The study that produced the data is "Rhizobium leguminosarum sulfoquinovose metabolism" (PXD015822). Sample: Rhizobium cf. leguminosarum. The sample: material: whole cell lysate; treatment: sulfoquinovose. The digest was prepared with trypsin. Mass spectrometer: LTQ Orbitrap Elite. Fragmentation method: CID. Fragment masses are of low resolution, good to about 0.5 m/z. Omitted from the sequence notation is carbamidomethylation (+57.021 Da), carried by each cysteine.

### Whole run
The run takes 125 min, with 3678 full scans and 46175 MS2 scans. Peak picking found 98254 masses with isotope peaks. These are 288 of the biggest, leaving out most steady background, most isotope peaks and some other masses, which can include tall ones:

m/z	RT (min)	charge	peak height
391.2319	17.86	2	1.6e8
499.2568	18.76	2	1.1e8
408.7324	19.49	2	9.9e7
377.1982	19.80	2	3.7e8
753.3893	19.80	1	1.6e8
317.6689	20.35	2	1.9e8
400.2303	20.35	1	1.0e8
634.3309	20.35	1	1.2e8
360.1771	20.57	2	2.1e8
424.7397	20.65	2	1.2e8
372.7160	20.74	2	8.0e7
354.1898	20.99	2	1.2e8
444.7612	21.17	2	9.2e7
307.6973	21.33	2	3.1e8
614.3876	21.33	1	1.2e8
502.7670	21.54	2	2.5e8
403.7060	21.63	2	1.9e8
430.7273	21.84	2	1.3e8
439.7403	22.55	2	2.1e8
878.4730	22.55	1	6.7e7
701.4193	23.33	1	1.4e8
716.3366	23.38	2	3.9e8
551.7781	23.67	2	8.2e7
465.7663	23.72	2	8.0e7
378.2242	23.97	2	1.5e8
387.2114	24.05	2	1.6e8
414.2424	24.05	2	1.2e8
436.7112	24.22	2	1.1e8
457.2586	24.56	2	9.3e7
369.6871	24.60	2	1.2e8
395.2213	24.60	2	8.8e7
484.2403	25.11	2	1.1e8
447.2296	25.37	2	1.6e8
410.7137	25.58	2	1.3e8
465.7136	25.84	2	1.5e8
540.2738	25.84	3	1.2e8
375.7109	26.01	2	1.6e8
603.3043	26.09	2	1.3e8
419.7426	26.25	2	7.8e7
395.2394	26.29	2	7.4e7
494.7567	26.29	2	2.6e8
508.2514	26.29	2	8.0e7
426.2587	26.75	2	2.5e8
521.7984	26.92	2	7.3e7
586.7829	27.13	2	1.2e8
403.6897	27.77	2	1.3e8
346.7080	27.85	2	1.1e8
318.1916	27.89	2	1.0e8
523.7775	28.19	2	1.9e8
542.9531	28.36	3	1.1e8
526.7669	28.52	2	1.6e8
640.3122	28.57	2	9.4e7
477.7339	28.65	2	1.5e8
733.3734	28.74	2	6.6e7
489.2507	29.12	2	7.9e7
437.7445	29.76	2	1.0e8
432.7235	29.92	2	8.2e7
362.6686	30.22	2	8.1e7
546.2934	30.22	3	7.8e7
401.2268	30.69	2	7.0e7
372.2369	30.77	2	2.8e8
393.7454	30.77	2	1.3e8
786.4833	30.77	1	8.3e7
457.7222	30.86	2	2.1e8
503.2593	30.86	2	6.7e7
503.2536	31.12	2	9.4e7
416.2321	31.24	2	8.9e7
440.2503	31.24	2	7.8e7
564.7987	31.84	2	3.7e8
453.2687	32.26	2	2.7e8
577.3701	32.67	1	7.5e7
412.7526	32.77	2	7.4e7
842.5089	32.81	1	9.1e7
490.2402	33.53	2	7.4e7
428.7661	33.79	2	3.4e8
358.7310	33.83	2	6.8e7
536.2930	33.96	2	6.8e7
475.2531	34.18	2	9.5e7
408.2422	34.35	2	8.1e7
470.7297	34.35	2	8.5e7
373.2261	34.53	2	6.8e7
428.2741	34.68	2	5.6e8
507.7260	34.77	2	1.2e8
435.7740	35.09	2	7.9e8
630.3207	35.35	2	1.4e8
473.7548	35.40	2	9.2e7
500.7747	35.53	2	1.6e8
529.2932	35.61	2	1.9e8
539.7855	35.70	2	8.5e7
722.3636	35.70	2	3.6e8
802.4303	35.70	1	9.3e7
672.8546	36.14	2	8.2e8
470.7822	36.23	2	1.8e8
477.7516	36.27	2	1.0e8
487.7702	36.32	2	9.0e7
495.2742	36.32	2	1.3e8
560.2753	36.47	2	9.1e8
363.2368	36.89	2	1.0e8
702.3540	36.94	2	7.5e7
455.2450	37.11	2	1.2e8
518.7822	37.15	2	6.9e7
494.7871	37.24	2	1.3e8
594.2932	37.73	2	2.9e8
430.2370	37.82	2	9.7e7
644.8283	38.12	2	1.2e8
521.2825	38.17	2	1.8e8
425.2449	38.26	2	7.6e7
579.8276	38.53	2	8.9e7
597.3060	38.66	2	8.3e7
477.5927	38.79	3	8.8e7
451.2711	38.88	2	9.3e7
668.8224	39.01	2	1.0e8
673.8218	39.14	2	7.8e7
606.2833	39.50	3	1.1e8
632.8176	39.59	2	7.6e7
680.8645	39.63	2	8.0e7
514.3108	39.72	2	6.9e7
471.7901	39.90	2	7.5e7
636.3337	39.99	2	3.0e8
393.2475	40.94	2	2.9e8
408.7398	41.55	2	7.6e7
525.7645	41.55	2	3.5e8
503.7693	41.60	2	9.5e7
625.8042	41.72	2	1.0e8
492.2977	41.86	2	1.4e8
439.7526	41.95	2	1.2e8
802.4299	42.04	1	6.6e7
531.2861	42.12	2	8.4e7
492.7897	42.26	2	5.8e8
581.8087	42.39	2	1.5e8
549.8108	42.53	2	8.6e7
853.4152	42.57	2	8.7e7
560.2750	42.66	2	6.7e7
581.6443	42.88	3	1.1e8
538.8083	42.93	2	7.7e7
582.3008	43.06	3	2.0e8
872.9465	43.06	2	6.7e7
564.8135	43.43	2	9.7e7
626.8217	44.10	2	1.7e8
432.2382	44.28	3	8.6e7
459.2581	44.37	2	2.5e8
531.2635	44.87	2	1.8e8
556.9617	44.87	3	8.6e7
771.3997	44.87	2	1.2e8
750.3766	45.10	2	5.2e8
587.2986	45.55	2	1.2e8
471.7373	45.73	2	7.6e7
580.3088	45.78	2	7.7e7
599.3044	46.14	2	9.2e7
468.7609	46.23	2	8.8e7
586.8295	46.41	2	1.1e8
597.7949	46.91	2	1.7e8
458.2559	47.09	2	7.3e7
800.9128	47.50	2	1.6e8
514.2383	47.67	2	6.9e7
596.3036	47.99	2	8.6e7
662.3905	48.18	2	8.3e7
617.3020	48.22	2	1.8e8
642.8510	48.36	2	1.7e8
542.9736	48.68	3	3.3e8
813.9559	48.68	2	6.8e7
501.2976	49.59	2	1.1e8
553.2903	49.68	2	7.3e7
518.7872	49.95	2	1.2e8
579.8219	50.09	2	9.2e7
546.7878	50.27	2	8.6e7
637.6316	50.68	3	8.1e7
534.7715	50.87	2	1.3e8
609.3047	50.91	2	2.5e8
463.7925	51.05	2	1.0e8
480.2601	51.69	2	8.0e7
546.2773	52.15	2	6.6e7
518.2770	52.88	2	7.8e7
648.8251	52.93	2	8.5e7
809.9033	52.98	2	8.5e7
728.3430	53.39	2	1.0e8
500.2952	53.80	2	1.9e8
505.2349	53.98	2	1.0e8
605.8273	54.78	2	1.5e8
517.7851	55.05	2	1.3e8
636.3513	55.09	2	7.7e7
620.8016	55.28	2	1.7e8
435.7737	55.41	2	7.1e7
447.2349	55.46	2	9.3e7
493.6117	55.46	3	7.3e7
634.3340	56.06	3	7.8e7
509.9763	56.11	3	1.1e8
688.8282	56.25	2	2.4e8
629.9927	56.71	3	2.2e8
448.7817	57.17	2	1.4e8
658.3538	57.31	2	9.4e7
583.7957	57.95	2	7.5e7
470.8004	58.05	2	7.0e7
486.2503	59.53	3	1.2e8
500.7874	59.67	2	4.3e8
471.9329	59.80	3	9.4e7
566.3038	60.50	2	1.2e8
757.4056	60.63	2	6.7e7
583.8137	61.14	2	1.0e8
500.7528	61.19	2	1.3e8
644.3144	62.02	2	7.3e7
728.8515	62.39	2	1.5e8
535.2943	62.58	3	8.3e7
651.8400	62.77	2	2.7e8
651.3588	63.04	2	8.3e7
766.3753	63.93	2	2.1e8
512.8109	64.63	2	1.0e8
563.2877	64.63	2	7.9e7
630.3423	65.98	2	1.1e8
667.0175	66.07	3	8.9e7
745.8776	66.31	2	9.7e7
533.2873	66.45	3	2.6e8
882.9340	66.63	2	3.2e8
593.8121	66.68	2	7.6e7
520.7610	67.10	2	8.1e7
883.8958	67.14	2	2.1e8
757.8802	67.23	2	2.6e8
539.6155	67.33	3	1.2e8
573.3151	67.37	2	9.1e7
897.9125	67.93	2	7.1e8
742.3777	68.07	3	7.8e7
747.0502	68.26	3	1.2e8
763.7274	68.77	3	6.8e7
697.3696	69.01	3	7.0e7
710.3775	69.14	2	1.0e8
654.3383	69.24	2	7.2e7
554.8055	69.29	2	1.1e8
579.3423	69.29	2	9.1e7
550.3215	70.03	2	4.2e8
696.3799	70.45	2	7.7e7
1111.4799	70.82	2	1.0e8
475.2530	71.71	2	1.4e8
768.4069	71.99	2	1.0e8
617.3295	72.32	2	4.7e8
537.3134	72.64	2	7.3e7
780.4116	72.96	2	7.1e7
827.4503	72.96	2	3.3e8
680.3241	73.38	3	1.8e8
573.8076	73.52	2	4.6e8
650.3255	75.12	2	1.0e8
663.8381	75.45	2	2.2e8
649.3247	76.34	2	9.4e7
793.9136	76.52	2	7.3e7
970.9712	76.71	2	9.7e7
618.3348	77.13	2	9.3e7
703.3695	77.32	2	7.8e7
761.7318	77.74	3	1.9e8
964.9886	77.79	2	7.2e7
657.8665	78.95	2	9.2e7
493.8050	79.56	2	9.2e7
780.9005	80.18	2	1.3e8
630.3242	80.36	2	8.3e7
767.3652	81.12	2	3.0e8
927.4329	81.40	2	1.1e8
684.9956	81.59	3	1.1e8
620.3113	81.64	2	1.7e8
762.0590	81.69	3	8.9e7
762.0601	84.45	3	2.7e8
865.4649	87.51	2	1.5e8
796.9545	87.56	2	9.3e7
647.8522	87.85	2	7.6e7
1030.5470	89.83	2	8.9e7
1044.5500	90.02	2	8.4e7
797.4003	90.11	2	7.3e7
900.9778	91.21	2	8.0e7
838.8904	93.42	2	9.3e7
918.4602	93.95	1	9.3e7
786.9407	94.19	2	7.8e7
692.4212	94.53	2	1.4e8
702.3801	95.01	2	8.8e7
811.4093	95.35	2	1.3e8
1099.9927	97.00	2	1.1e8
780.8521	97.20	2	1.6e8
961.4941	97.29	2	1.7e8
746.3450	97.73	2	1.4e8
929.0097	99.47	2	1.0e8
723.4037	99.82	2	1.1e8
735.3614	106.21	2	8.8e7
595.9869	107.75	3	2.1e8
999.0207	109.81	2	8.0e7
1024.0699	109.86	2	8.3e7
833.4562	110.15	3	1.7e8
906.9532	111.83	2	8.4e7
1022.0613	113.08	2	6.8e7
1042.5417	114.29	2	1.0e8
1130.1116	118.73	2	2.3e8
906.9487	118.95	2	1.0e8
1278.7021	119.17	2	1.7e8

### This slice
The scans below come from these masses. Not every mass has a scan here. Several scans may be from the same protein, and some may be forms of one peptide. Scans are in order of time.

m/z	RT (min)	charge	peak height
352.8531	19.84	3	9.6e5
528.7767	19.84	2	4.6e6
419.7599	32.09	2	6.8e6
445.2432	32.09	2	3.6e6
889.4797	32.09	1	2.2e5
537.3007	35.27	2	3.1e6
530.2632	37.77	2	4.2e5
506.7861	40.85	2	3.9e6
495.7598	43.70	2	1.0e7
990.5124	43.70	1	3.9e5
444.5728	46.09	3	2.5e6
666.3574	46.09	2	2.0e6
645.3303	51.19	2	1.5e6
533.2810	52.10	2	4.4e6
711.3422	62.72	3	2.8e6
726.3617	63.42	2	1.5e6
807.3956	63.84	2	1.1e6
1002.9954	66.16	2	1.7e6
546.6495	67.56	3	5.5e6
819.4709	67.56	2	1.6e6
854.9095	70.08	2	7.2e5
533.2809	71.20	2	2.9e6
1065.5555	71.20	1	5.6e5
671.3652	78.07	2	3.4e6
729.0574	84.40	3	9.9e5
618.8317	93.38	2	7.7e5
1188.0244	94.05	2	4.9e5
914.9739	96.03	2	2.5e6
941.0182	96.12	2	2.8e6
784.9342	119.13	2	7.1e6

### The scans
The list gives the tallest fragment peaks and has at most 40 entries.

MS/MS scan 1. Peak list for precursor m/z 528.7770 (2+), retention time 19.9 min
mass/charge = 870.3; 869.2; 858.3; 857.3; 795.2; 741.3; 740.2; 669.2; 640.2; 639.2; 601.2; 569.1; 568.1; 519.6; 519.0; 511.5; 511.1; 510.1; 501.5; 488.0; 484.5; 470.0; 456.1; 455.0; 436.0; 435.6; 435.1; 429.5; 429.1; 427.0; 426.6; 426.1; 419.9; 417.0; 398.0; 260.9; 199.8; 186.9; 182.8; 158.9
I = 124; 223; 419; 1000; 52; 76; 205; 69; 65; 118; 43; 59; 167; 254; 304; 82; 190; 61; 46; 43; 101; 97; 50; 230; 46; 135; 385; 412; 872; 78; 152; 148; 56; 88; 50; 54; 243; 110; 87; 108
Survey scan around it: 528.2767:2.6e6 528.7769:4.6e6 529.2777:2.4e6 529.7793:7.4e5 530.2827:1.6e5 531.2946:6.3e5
Rank 1: SVETALGHGGK picked at isotope +1
P(correct): 90%
Identified fragments: 260.9 = y3 | 398.0 = y4 | 455.0 = y5 | 568.1 = y6 | 639.2 = y7 | 740.2 = y8 | 869.2 = y9 | 435.1 = y9(2+) | 484.5 = y10(2+) | 186.9 = b2 | 417.0 = b4 | 488.0 = b5 | 601.2 = b6 | 795.2 = b8 | 426.1 = y9-H2O(2+) | 470.0 = b5-H2O | 158.9 = a2 | 519.0 = precursor-H2O(2+) | 456.1 = y5 isotope | 569.1 = y6 isotope | 741.3 = y8 isotope | 870.3 = y9 isotope

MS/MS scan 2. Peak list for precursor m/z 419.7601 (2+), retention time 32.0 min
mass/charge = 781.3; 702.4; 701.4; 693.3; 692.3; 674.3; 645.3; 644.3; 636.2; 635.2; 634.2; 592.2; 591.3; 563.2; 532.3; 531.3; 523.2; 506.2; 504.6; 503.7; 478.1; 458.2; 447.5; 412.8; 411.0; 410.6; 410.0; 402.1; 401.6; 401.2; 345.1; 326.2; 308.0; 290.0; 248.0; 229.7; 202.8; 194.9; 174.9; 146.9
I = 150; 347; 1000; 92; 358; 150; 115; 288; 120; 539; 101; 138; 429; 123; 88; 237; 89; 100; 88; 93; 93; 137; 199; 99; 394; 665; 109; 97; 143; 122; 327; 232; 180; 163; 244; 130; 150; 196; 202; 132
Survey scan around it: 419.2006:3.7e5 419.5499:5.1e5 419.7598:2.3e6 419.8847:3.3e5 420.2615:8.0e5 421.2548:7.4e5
Rank 1: HGILGLTK
P(correct): 99%
Identified fragments: 146.9 = y1 | 248.0 = y2 | 531.3 = y5 | 644.3 = y6 | 701.4 = y7 | 194.9 = b2 | 308.0 = b3 | 478.1 = b5 | 591.3 = b6 | 692.3 = b7 | 401.2 = y4-NH3 | 290.0 = b3-H2O | 674.3 = b7-H2O | 410.6 = precursor-H2O(2+) | 532.3 = y5 isotope | 592.2 = b6 isotope | 645.3 = y6 isotope | 693.3 = b7 isotope | 702.4 = y7 isotope

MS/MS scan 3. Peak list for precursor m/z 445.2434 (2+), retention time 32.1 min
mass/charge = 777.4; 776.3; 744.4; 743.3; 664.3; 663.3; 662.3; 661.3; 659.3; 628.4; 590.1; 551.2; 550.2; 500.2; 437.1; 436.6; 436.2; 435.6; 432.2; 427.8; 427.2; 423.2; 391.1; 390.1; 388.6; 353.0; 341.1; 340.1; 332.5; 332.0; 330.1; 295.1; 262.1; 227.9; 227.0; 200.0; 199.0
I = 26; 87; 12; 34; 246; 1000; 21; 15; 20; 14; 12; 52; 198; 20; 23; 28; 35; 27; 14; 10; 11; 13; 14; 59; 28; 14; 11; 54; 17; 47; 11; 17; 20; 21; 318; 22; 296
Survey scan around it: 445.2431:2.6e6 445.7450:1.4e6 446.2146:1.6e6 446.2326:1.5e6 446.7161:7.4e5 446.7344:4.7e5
Rank 1: LLLCGADK
P(correct): 99%
Identified fragments: 262.1 = y2 | 390.1 = y4 | 550.2 = y5 | 663.3 = y6 | 332.0 = y6(2+) | 776.3 = y7 | 388.6 = y7(2+) | 227.0 = b2 | 340.1 = b3 | 500.2 = b4 | 743.3 = b7 | 199.0 = a2 | 436.2 = precursor-H2O(2+) | 391.1 = y4 isotope | 551.2 = y5 isotope | 664.3 = y6 isotope | 744.4 = b7 isotope | 777.4 = y7 isotope

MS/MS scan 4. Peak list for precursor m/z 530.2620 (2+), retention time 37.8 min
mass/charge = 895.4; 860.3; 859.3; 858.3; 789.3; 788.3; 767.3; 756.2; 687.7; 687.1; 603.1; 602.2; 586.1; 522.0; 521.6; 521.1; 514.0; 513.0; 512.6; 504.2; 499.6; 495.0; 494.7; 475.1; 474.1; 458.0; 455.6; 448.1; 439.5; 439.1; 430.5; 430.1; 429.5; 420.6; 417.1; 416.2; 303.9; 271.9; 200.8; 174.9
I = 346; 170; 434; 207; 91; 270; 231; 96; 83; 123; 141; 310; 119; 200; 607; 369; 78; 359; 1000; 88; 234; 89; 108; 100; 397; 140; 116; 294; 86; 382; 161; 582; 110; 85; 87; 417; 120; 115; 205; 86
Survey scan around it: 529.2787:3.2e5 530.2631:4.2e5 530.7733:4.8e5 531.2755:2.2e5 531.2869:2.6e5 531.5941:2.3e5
Rank 1: AEAWQGLER
P(correct): 98%
Identified fragments: 174.9 = y1 | 303.9 = y2 | 417.1 = y3 | 474.1 = y4 | 602.2 = y5 | 788.3 = y6 | 859.3 = y7 | 430.1 = y7(2+) | 494.7 = y8(2+) | 200.8 = b2 | 271.9 = b3 | 458.0 = b4 | 586.1 = b5 | 756.2 = b7 | 521.6 = precursor-H2O(2+) | 475.1 = y4 isotope | 603.1 = y5 isotope | 789.3 = y6 isotope | 860.3 = y7 isotope

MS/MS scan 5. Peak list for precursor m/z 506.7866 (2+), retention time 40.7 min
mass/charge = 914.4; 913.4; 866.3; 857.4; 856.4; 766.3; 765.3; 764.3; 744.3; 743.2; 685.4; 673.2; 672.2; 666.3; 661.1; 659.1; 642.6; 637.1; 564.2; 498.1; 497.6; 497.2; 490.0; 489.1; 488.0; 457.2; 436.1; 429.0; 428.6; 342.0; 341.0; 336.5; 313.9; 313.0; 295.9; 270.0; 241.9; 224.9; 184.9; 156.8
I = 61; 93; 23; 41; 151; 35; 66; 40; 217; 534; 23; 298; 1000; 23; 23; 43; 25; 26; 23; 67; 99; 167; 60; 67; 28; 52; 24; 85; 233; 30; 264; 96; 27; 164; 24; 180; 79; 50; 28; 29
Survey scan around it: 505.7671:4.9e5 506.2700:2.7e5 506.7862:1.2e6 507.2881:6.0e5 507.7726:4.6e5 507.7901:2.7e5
Rank 1: VGIAPDLAEK
P(correct): 99%
Identified fragments: 672.2 = y6 | 336.5 = y6(2+) | 743.2 = y7 | 856.4 = y8 | 428.6 = y8(2+) | 913.4 = y9 | 457.2 = y9(2+) | 156.8 = b2 | 270.0 = b3 | 341.0 = b4 | 666.3 = b7 | 866.3 = b9 | 313.0 = a4 | 497.6 = precursor-H2O(2+) | 673.2 = y6 isotope | 744.3 = y7 isotope | 857.4 = y8 isotope | 914.4 = y9 isotope

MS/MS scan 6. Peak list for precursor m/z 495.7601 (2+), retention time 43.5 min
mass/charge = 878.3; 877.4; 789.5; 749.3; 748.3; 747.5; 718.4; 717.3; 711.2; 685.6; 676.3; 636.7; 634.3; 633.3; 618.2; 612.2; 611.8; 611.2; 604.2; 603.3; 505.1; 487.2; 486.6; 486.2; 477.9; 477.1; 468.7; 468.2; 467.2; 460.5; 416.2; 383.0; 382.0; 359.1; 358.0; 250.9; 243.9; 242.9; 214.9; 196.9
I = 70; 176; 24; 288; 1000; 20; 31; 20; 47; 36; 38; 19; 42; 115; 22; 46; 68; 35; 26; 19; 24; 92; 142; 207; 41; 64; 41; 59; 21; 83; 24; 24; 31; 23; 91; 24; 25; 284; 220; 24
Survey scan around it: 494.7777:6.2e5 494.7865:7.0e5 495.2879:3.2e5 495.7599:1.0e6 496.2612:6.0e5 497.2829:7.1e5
Rank 1: IEDFPIEK
P(correct): 95%
Other possibilities: LEDFPIEK [5%]
The I/L forms fit the peaks equally well.
Identified fragments (first sequence): 486.2 = y4 | 633.3 = y5 | 748.3 = y6 | 877.4 = y7 | 242.9 = b2 | 358.0 = b3 | 505.1 = b4 | 468.2 = y4-H2O | 214.9 = a2 | 477.1 = a4 | 486.6 = precursor-H2O(2+) | 359.1 = b3 isotope | 634.3 = y5 isotope | 749.3 = y6 isotope | 878.3 = y7 isotope

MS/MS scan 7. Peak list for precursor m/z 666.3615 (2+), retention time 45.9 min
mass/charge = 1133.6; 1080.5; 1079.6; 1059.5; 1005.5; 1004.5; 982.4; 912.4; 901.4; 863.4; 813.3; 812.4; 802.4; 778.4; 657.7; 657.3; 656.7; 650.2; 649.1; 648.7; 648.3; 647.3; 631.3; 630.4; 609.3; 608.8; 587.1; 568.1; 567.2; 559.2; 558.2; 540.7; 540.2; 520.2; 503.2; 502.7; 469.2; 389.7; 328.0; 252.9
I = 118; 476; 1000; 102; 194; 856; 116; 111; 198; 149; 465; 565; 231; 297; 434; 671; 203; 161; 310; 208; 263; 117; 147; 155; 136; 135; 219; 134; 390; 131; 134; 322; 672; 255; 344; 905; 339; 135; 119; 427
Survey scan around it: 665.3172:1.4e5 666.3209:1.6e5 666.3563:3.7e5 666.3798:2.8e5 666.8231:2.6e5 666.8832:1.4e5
Rank 1: SNASAVTAAGIELK
P(correct): 99%
Identified fragments: 630.4 = y6 | 802.4 = y8 | 901.4 = y9 | 1059.5 = y11 | 812.4 = b10-H2O | 657.3 = precursor-H2O(2+)

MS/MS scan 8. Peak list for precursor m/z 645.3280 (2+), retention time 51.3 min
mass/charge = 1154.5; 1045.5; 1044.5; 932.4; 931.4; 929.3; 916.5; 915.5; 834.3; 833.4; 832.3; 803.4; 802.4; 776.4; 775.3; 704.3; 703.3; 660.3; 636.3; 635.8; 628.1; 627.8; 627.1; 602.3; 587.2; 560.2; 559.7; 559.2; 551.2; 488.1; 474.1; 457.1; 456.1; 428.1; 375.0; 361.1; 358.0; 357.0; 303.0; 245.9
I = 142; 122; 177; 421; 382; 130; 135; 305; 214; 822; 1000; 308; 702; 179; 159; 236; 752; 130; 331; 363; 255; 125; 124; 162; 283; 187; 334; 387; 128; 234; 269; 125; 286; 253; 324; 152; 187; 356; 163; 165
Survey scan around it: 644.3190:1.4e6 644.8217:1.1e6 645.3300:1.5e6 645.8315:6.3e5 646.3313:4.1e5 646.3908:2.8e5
Rank 1: MNEIVTQIADR
P(correct): 99%
Identified fragments: 361.1 = y3 | 474.1 = y4 | 602.3 = y5 | 703.3 = y6 | 802.4 = y7 | 915.5 = y8 | 1044.5 = y9 | 245.9 = b2 | 375.0 = b3 | 488.1 = b4 | 587.2 = b5 | 929.3 = b8 | 456.1 = y4-H2O | 357.0 = b3-H2O | 660.3 = a6 | 636.3 = precursor-H2O(2+) | 704.3 = y6 isotope | 803.4 = y7 isotope | 916.5 = y8 isotope | 1045.5 = y9 isotope

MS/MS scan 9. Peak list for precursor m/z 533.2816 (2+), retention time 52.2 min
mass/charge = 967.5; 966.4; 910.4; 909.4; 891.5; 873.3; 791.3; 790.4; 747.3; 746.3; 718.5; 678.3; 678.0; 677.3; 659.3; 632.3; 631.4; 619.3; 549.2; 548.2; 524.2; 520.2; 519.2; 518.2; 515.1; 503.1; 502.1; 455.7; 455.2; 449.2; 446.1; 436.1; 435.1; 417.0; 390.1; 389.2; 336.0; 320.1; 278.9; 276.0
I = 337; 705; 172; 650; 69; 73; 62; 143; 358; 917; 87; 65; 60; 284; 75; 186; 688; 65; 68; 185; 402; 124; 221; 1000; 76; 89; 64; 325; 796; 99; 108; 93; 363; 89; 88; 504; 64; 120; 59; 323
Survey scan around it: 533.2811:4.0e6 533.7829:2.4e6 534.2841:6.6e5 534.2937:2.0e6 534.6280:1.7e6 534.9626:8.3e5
Rank 1: VGYDLELTR
P(correct): 99%
Identified fragments: 276.0 = y2 | 389.2 = y3 | 518.2 = y4 | 631.4 = y5 | 746.3 = y6 | 909.4 = y7 | 455.2 = y7(2+) | 966.4 = y8 | 320.1 = b3 | 435.1 = b4 | 548.2 = b5 | 677.3 = b6 | 790.4 = b7 | 417.0 = b4-H2O | 659.3 = b6-H2O | 873.3 = b8-H2O | 524.2 = precursor-H2O(2+) | 390.1 = y3 isotope | 436.1 = b4 isotope | 519.2 = y4 isotope | 549.2 = b5 isotope | 632.3 = y5 isotope | 747.3 = y6 isotope | 791.3 = b7 isotope | 910.4 = y7 isotope | 967.5 = y8 isotope

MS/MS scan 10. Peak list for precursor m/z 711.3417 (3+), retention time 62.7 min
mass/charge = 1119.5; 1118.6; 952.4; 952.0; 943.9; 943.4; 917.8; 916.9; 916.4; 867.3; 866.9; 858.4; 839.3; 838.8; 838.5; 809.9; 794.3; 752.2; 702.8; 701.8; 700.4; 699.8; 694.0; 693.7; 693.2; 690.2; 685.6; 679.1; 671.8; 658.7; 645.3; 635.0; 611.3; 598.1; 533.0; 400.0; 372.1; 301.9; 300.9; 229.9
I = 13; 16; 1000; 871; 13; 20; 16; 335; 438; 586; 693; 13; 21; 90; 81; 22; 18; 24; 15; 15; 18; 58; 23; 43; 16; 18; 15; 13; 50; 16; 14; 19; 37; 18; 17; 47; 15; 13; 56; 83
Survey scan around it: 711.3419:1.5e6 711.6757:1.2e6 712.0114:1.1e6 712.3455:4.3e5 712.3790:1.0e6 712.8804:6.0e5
Rank 1: TQAVGGDNLSAWEIYTHGGR
P(correct): 90%
Identified fragments: 752.2 = y13(2+) | 809.9 = y14(2+) | 838.8 = y15(2+) | 866.9 = y16(2+) | 916.4 = y17(2+) | 952.4 = y18(2+) | 229.9 = b2 | 300.9 = b3 | 400.0 = b4

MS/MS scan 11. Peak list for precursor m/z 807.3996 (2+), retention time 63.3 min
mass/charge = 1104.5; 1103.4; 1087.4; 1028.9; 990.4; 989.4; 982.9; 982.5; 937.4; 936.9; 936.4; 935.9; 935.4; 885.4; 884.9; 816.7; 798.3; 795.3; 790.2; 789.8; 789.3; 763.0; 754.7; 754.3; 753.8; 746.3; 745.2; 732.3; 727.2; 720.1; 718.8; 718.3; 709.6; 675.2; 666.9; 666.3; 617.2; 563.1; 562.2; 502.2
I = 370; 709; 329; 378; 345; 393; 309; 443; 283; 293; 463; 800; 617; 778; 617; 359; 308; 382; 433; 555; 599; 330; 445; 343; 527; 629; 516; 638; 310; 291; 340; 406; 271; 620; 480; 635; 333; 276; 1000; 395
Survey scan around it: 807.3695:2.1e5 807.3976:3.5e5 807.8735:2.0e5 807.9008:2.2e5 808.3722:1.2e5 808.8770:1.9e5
Rank 1: QVTGTHISIDGGWTAA
P(correct): 55%
Identified fragments: 562.2 = y6 | 720.1 = b7-NH3 | 709.6 = a7 | 798.3 = precursor-H2O(2+) | 563.1 = y6 isotope

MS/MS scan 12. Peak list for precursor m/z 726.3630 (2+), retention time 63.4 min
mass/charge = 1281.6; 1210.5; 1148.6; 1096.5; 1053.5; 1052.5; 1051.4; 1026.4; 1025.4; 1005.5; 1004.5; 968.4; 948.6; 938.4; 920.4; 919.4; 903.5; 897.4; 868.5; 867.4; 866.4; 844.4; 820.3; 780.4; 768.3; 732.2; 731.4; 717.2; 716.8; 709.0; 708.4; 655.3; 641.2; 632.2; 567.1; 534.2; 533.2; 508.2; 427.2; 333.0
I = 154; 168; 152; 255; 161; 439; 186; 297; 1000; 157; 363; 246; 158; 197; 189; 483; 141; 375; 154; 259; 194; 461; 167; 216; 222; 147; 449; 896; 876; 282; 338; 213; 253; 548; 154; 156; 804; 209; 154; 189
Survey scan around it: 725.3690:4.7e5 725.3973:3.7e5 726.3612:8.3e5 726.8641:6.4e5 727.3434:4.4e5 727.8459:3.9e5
Rank 1: FGDQCIVVSIDAK
P(correct): 98%
Identified fragments: 333.0 = y3 | 533.2 = y5 | 632.2 = y6 | 731.4 = y7 | 844.4 = y8 | 1004.5 = y9 | 820.3 = b7 | 919.4 = b8 | 717.2 = precursor-H2O(2+) | 534.2 = y5 isotope | 732.2 = y7 isotope | 920.4 = b8 isotope | 1005.5 = y9 isotope

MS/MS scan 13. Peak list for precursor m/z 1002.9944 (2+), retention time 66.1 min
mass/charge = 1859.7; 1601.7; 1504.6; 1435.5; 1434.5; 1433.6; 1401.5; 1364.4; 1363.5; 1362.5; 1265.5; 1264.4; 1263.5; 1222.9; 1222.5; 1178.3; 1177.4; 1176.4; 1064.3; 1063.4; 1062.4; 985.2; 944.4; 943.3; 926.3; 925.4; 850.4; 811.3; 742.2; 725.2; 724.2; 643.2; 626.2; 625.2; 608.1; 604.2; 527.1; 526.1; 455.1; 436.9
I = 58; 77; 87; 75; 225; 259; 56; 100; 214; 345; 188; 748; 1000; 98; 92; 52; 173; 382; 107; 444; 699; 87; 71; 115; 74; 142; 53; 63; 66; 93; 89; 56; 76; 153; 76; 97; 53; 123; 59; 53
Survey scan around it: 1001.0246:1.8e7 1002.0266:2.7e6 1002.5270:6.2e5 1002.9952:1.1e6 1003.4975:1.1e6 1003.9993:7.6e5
Rank 1: VSINSAAVSNPDFVAEAADK
P(correct): 90%
Identified fragments: 604.2 = y6 | 850.4 = y8 | 1062.4 = y10 | 1176.4 = y11 | 1263.5 = y12 | 1362.5 = y13 | 1433.6 = y14 | 1504.6 = y15 | 643.2 = b7 | 742.2 = b8 | 943.3 = b10 | 1401.5 = b14 | 1601.7 = b16 | 625.2 = b7-H2O | 724.2 = b8-H2O | 725.2 = b8-NH3 | 811.3 = b9-H2O | 925.4 = b10-H2O | 944.4 = b10 isotope | 1063.4 = y10 isotope | 1177.4 = y11 isotope | 1264.4 = y12 isotope | 1363.5 = y13 isotope | 1434.5 = y14 isotope

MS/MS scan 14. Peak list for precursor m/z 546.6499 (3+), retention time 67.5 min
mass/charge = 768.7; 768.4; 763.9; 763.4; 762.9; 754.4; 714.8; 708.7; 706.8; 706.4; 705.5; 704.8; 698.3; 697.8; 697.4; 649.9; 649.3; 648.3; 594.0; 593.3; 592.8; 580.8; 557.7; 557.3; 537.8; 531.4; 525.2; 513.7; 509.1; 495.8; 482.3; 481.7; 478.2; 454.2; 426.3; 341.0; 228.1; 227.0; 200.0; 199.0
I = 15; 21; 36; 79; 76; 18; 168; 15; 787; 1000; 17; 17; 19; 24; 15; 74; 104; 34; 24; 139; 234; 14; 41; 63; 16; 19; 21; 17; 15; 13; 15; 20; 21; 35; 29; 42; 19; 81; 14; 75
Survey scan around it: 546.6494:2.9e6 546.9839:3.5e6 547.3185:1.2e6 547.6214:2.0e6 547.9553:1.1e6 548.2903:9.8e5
Rank 1: IINIASAHGLVASPFK
P(correct): 99%
Identified fragments: 648.3 = y6 | 557.3 = y11(2+) | 592.8 = y12(2+) | 649.3 = y13(2+) | 706.4 = y14(2+) | 762.9 = y15(2+) | 227.0 = b2 | 341.0 = b3 | 454.2 = b4 | 525.2 = b5 | 199.0 = a2

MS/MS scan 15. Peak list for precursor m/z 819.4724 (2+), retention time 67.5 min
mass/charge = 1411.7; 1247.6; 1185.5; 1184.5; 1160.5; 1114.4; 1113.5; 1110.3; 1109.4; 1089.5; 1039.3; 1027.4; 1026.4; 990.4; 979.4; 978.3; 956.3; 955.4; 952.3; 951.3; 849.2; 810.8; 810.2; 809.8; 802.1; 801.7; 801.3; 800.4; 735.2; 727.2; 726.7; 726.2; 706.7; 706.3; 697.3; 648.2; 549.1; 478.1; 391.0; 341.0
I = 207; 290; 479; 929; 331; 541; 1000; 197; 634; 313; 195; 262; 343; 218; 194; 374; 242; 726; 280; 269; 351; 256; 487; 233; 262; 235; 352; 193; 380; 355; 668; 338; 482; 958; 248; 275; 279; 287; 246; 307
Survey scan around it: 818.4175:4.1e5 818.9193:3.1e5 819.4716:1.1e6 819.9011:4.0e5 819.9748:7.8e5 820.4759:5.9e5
The same neutral mass as scan 14, in a different charge state and at about the same time. Shared peaks include scan 14's b3, y6 and y14(2+).
Rank 1: IINIASAHGLVASPFK
P(correct): 99%
Identified fragments: 391.0 = y3 | 478.1 = y4 | 549.1 = y5 | 648.2 = y6 | 955.4 = y9 | 1026.4 = y10 | 1113.5 = y11 | 1184.5 = y12 | 1411.7 = y14 | 706.3 = y14(2+) | 341.0 = b3 | 990.4 = b10 | 1089.5 = b11 | 1160.5 = b12 | 1247.6 = b13 | 800.4 = y8-H2O | 697.3 = y14-H2O(2+) | 810.2 = precursor-H2O(2+) | 956.3 = y9 isotope | 1027.4 = y10 isotope | 1114.4 = y11 isotope | 1185.5 = y12 isotope

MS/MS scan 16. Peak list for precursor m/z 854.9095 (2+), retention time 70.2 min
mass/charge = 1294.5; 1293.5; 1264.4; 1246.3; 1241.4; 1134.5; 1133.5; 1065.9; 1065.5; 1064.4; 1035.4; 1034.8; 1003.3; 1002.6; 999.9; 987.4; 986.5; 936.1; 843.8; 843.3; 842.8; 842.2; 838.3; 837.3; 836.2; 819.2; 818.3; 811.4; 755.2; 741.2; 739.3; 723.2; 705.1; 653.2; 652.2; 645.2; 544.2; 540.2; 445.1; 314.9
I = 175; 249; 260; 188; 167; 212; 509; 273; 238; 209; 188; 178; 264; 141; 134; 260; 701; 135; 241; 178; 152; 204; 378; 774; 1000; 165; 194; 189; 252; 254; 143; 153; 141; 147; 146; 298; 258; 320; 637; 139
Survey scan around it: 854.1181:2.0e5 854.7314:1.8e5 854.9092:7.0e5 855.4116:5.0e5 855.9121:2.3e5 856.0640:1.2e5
Rank 1: TADQCFMPLTVGGGVR
P(correct): 90%
Identified fragments: 445.1 = y5 | 544.2 = y6 | 645.2 = y7 | 986.5 = y10 | 1133.5 = y11 | 1293.5 = y12 | 723.2 = b6 | 1064.4 = b9 | 1264.4 = b11 | 705.1 = b6-H2O | 836.2 = b7-H2O | 987.4 = y10 isotope | 1134.5 = y11 isotope | 1294.5 = y12 isotope

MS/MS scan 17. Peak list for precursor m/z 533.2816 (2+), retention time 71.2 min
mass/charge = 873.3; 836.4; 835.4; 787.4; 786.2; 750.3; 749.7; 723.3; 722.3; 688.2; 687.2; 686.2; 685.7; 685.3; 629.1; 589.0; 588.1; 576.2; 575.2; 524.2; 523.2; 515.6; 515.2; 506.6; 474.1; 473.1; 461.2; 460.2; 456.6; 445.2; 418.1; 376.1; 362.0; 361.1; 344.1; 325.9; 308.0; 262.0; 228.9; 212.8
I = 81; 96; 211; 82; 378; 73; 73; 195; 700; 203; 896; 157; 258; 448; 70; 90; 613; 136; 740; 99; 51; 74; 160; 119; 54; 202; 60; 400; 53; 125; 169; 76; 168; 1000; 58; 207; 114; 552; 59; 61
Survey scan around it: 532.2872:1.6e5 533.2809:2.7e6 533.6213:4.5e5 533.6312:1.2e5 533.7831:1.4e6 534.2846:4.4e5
Rank 1: ETIFDVVSR
P(correct): 99%
Identified fragments: 262.0 = y2 | 361.1 = y3 | 460.2 = y4 | 575.2 = y5 | 722.3 = y6 | 835.4 = y7 | 418.1 = y7(2+) | 212.8 = b2-H2O | 325.9 = b3-H2O | 473.1 = b4-H2O | 588.1 = b5-H2O | 687.2 = b6-H2O | 786.2 = b7-H2O | 873.3 = b8-H2O | 524.2 = precursor-H2O(2+) | 362.0 = y3 isotope | 461.2 = y4 isotope | 576.2 = y5 isotope | 589.0 = b5-H2O isotope | 688.2 = b6-H2O isotope | 723.3 = y6 isotope | 787.4 = b7-H2O isotope | 836.4 = y7 isotope

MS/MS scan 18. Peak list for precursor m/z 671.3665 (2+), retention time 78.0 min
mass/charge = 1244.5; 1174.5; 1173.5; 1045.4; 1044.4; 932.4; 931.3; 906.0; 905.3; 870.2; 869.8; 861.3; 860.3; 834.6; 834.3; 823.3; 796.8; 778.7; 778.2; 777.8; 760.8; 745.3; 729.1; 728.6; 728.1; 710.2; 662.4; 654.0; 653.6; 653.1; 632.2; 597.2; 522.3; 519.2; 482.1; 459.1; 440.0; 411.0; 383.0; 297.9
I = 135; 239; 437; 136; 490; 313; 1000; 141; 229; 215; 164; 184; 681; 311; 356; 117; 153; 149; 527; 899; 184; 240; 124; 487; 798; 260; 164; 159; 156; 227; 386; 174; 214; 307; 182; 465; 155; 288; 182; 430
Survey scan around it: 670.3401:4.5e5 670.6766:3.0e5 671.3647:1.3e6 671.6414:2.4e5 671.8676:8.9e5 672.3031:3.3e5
Rank 1: PAEIADLIETAAK
P(correct): 99%
Identified fragments: 519.2 = y5 | 632.2 = y6 | 745.3 = y7 | 860.3 = y8 | 931.3 = y9 | 1044.4 = y10 | 1173.5 = y11 | 1244.5 = y12 | 297.9 = b3 | 411.0 = b4 | 482.1 = b5 | 597.2 = b6 | 710.2 = b7 | 823.3 = b8 | 383.0 = a4 | 662.4 = precursor-H2O(2+) | 861.3 = y8 isotope | 932.4 = y9 isotope | 1045.4 = y10 isotope | 1174.5 = y11 isotope

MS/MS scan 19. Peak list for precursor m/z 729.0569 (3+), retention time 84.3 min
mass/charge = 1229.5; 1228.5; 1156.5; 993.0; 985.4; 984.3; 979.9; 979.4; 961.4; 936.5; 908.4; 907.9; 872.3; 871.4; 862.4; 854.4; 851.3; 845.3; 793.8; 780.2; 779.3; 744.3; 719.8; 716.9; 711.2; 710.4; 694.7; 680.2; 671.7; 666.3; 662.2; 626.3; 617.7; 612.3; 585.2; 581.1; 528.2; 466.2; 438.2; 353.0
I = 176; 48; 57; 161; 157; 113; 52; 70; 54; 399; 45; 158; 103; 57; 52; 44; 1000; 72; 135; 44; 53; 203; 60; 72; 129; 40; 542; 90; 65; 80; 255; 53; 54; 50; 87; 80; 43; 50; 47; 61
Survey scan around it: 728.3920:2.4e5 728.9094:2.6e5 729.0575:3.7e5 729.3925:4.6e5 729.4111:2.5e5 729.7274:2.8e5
Rank 1: EALGIDVVGPHQDDLPLLQR
P(correct): 99%
Identified fragments: 626.3 = y5 | 617.7 = y10(2+) | 694.7 = y12(2+) | 744.3 = y13(2+) | 793.8 = y14(2+) | 851.3 = y15(2+) | 907.9 = y16(2+) | 936.5 = y17(2+) | 993.0 = y18(2+) | 984.3 = y18-H2O(2+) | 666.3 = y11(2+) or b13(2+) | 680.2 = y19-H2O(3+) or b7-H2O

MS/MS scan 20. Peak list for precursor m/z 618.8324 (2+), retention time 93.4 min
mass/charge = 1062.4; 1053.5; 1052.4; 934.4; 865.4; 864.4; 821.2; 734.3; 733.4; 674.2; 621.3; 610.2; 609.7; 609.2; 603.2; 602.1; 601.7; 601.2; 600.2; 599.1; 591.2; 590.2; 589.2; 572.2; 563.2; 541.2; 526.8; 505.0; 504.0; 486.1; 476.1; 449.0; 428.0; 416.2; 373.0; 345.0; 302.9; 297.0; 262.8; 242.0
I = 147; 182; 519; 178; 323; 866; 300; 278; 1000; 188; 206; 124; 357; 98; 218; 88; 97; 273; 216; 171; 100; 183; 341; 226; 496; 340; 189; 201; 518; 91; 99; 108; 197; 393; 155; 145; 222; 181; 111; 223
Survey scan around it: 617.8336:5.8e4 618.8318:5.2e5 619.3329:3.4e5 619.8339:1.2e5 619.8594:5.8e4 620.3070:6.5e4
Rank 1: ALGMMLGFLQR
P(correct): 99%
Identified fragments: 416.2 = y3 | 563.2 = y4 | 733.4 = y6 | 864.4 = y7 | 1052.4 = y9 | 526.8 = y9(2+) | 242.0 = b3 | 373.0 = b4 | 504.0 = b5 | 674.2 = b7 | 821.2 = b8 | 934.4 = b9 | 1062.4 = b10 | 603.2 = y5-NH3 | 486.1 = b5-H2O | 599.1 = b6-H2O | 345.0 = a4 | 476.1 = a5 | 609.7 = precursor-H2O(2+) | 505.0 = b5 isotope | 734.3 = y6 isotope | 865.4 = y7 isotope | 1053.5 = y9 isotope

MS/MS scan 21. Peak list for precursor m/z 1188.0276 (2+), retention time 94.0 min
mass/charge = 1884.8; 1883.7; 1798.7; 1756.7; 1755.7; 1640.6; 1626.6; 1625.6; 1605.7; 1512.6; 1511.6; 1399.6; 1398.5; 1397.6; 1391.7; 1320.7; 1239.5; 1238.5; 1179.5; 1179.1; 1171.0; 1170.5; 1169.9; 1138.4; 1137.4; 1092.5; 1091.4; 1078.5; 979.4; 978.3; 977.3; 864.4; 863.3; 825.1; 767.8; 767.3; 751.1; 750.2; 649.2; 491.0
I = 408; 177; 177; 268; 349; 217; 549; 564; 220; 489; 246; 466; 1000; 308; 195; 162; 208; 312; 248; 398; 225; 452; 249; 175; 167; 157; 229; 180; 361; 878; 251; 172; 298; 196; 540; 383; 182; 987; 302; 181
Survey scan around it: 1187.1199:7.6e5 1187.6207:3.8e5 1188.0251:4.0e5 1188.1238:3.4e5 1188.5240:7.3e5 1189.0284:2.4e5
Rank 1: AYDAAGADELCFLDITASSDNR
P(correct): 99%
Identified fragments: 491.0 = y4 | 649.2 = y6 | 750.2 = y7 | 863.3 = y8 | 978.3 = y9 | 1091.4 = y10 | 1238.5 = y11 | 1398.5 = y12 | 1511.6 = y13 | 1640.6 = y14 | 1755.7 = y15 | 1883.7 = y17 | 977.3 = b10 | 1137.4 = b11 | 1397.6 = b13 | 1512.6 = b14 | 1625.6 = b15 | 1884.8 = b18 | 1179.1 = precursor-H2O(2+) | 751.1 = y7 isotope | 864.4 = y8 isotope | 979.4 = y9 isotope | 1092.5 = y10 isotope | 1239.5 = y11 isotope | 1399.6 = y12 isotope | 1626.6 = b15 isotope | 1756.7 = y15 isotope

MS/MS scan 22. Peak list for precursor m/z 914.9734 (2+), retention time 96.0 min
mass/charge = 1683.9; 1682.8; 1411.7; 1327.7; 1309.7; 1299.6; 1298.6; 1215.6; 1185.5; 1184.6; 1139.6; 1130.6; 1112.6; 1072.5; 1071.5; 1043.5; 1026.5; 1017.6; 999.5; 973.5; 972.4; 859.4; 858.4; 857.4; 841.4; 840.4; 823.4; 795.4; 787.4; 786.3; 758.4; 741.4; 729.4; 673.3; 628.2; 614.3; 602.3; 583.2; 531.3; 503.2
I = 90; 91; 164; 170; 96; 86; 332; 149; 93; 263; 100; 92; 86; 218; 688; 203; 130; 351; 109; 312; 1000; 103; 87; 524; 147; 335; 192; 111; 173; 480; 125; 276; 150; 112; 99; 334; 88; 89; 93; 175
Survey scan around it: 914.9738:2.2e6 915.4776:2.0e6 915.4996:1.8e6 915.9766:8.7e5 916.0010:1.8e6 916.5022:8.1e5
Rank 1: GVNFLNLVDAGDPVEAAK
P(correct): 99%
Identified fragments: 614.3 = y6 | 729.4 = y7 | 786.3 = y8 | 857.4 = y9 | 972.4 = y10 | 1071.5 = y11 | 1184.6 = y12 | 1298.6 = y13 | 531.3 = b5 | 758.4 = b7 | 1043.5 = b10 | 1215.6 = b12 | 1682.8 = b17 | 628.2 = b6-NH3 | 741.4 = b7-NH3 | 840.4 = b8-NH3 | 1026.5 = b10-NH3 | 503.2 = a5 | 1411.7 = y14 or b14 | 787.4 = y8 isotope | 841.4 = b8-NH3 isotope | 858.4 = y9 isotope | 973.5 = y10 isotope | 1072.5 = y11 isotope | 1185.5 = y12 isotope | 1299.6 = y13 isotope | 1683.9 = b17 isotope

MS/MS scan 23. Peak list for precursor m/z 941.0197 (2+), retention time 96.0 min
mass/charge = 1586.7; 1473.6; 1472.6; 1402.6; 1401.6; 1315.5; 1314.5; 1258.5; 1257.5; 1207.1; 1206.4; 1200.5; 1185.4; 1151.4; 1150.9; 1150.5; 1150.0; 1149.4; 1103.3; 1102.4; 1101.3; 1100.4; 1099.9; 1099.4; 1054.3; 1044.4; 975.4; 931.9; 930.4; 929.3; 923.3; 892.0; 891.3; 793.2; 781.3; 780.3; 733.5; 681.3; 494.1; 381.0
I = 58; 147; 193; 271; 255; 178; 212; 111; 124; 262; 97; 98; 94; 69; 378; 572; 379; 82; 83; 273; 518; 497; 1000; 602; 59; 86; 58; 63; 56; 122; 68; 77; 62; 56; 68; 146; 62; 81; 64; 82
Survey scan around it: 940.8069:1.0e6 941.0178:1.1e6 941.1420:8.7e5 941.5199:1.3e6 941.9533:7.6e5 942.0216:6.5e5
Rank 1: VPVIASGGVGDLDDLVAGVK
P(correct): 99%
Identified fragments: 929.3 = y9 | 1044.4 = y10 | 1101.3 = y11 | 1200.5 = y12 | 1257.5 = y13 | 1314.5 = y14 | 1401.6 = y15 | 1472.6 = y16 | 793.2 = y17(2+) | 891.3 = y19(2+) | 681.3 = b8 | 780.3 = b9 | 381.0 = a4 | 931.9 = precursor-H2O(2+) | 781.3 = b9 isotope | 930.4 = y9 isotope | 1102.4 = y11 isotope | 1258.5 = y13 isotope | 1315.5 = y14 isotope | 1402.6 = y15 isotope | 1473.6 = y16 isotope

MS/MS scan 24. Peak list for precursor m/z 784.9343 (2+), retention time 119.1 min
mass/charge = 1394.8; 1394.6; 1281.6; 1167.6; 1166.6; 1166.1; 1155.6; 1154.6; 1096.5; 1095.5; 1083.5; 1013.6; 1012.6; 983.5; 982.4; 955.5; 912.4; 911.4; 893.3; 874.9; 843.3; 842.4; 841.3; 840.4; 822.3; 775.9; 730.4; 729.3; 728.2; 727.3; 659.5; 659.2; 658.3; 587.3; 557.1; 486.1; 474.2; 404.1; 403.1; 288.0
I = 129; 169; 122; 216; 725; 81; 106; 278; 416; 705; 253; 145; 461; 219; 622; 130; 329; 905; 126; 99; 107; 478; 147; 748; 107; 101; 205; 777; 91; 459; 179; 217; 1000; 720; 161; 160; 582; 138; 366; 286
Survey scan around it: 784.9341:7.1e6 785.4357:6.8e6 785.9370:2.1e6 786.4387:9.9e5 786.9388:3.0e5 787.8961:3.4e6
Rank 1: DADIAAGLLAALADLR
P(correct): 99%
Identified fragments: 288.0 = y2 | 403.1 = y3 | 474.2 = y4 | 587.3 = y5 | 658.3 = y6 | 729.3 = y7 | 842.4 = y8 | 955.5 = y9 | 1012.6 = y10 | 1083.5 = y11 | 1154.6 = y12 | 486.1 = b5 | 557.1 = b6 | 727.3 = b8 | 840.4 = b9 | 911.4 = b10 | 982.4 = b11 | 1095.5 = b12 | 1166.6 = b13 | 1281.6 = b14 | 1394.6 = b15 | 822.3 = b9-H2O | 775.9 = precursor-H2O(2+) | 404.1 = y3 isotope | 659.2 = y6 isotope | 728.2 = b8 isotope | 730.4 = y7 isotope | 841.3 = b9 isotope | 843.3 = y8 isotope | 912.4 = b10 isotope | 983.5 = b11 isotope | 1013.6 = y10 isotope | 1096.5 = b12 isotope | 1155.6 = y12 isotope | 1167.6 = b13 isotope

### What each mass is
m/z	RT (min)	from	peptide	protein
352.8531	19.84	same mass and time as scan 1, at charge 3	SVETALGHGGK picked at isotope +1	a variant or close relative of TRAP transporter substrate-binding protein (A0A7Y2R3Q5)
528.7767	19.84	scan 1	SVETALGHGGK picked at isotope +1	a variant or close relative of TRAP transporter substrate-binding protein (A0A7Y2R3Q5)
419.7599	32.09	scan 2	HGILGLTK	3-hydroxybutyrate dehydrogenase (A0A154IS25)
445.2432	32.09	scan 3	LLLCGADK	hisF
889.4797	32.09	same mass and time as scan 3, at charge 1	LLLCGADK	hisF
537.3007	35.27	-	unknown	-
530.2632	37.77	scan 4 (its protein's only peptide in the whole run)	AEAWQGLER	DUF1857 family protein (A0A179BFU8) (rests on one peptide)
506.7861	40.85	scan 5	VGIAPDLAEK	DUF937 domain-containing protein (A0A179BE85)
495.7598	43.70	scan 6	IEDFPIEK	3-hydroxybutyrate dehydrogenase (A0A154IS25)
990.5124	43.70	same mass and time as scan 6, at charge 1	IEDFPIEK	3-hydroxybutyrate dehydrogenase (A0A154IS25)
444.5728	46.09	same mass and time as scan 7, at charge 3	SNASAVTAAGIELK	YicC family protein (A0A179B8R8)
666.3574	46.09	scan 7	SNASAVTAAGIELK	YicC family protein (A0A179B8R8)
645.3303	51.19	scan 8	MNEIVTQIADR	DUF937 domain-containing protein (A0A179BE85)
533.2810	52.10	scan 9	VGYDLELTR	hisF
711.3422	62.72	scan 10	TQAVGGDNLSAWEIYTHGGR	hisF
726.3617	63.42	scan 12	FGDQCIVVSIDAK	hisF
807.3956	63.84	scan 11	QVTGTHISIDGGWTAA (uncertain)	3-hydroxybutyrate dehydrogenase (A0A154IS25), if the peptide is right
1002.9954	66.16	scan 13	VSINSAAVSNPDFVAEAADK	hisF
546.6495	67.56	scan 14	IINIASAHGLVASPFK	3-hydroxybutyrate dehydrogenase (A0A154IS25)
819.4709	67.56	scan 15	IINIASAHGLVASPFK	3-hydroxybutyrate dehydrogenase (A0A154IS25)
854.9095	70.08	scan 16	TADQCFMPLTVGGGVR	hisF
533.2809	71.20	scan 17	ETIFDVVSR	hisF
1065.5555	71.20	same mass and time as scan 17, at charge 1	ETIFDVVSR	hisF
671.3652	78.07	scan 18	PAEIADLIETAAK	3-hydroxybutyrate dehydrogenase (A0A154IS25)
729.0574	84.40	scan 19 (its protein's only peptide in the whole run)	EALGIDVVGPHQDDLPLLQR	Metallo-beta-lactamase domain-containing protein (A0A154ICJ3) (rests on one peptide)
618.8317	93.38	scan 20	ALGMMLGFLQR	DUF937 domain-containing protein (A0A179BE85)
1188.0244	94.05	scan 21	AYDAAGADELCFLDITASSDNR	hisF
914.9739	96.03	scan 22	GVNFLNLVDAGDPVEAAK	hisF
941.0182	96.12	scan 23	VPVIASGGVGDLDDLVAGVK	hisF
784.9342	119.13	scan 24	DADIAAGLLAALADLR	YicC family protein (A0A179B8R8)

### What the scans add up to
- Scans 2, 6, 14, 15 and 18: 4 peptides of 3-hydroxybutyrate dehydrogenase (A4A59_00100, A0A154IS25, Rhizobium leguminosarum). These scans cover residues 65-77, 97-104, 135-150 and 158-165 of its 258 residues. Scan 11 may belong here too.
- Scans 3, 9, 10, 12, 13, 16, 17, 21, 22 and 23: 10 peptides of Imidazole glycerol phosphate synthase subunit HisF (hisF, A0A7Y2R1M6, Rhizobium laguerreae). These scans cover residues 21-85, 93-133, 137-156, 190-198 and 206-225 of its 262 residues.
- Scans 5, 8 and 20: 3 peptides of DUF937 domain-containing protein (A4U53_33110, A0A179BE85, Rhizobium leguminosarum). These scans cover residues 1-32 of its 130 residues.
- Scans 7 and 24: 2 peptides of YicC family protein (A4U53_09995, A0A179B8R8, Rhizobium leguminosarum). These scans cover residues 132-147 and 268-281 of its 295 residues.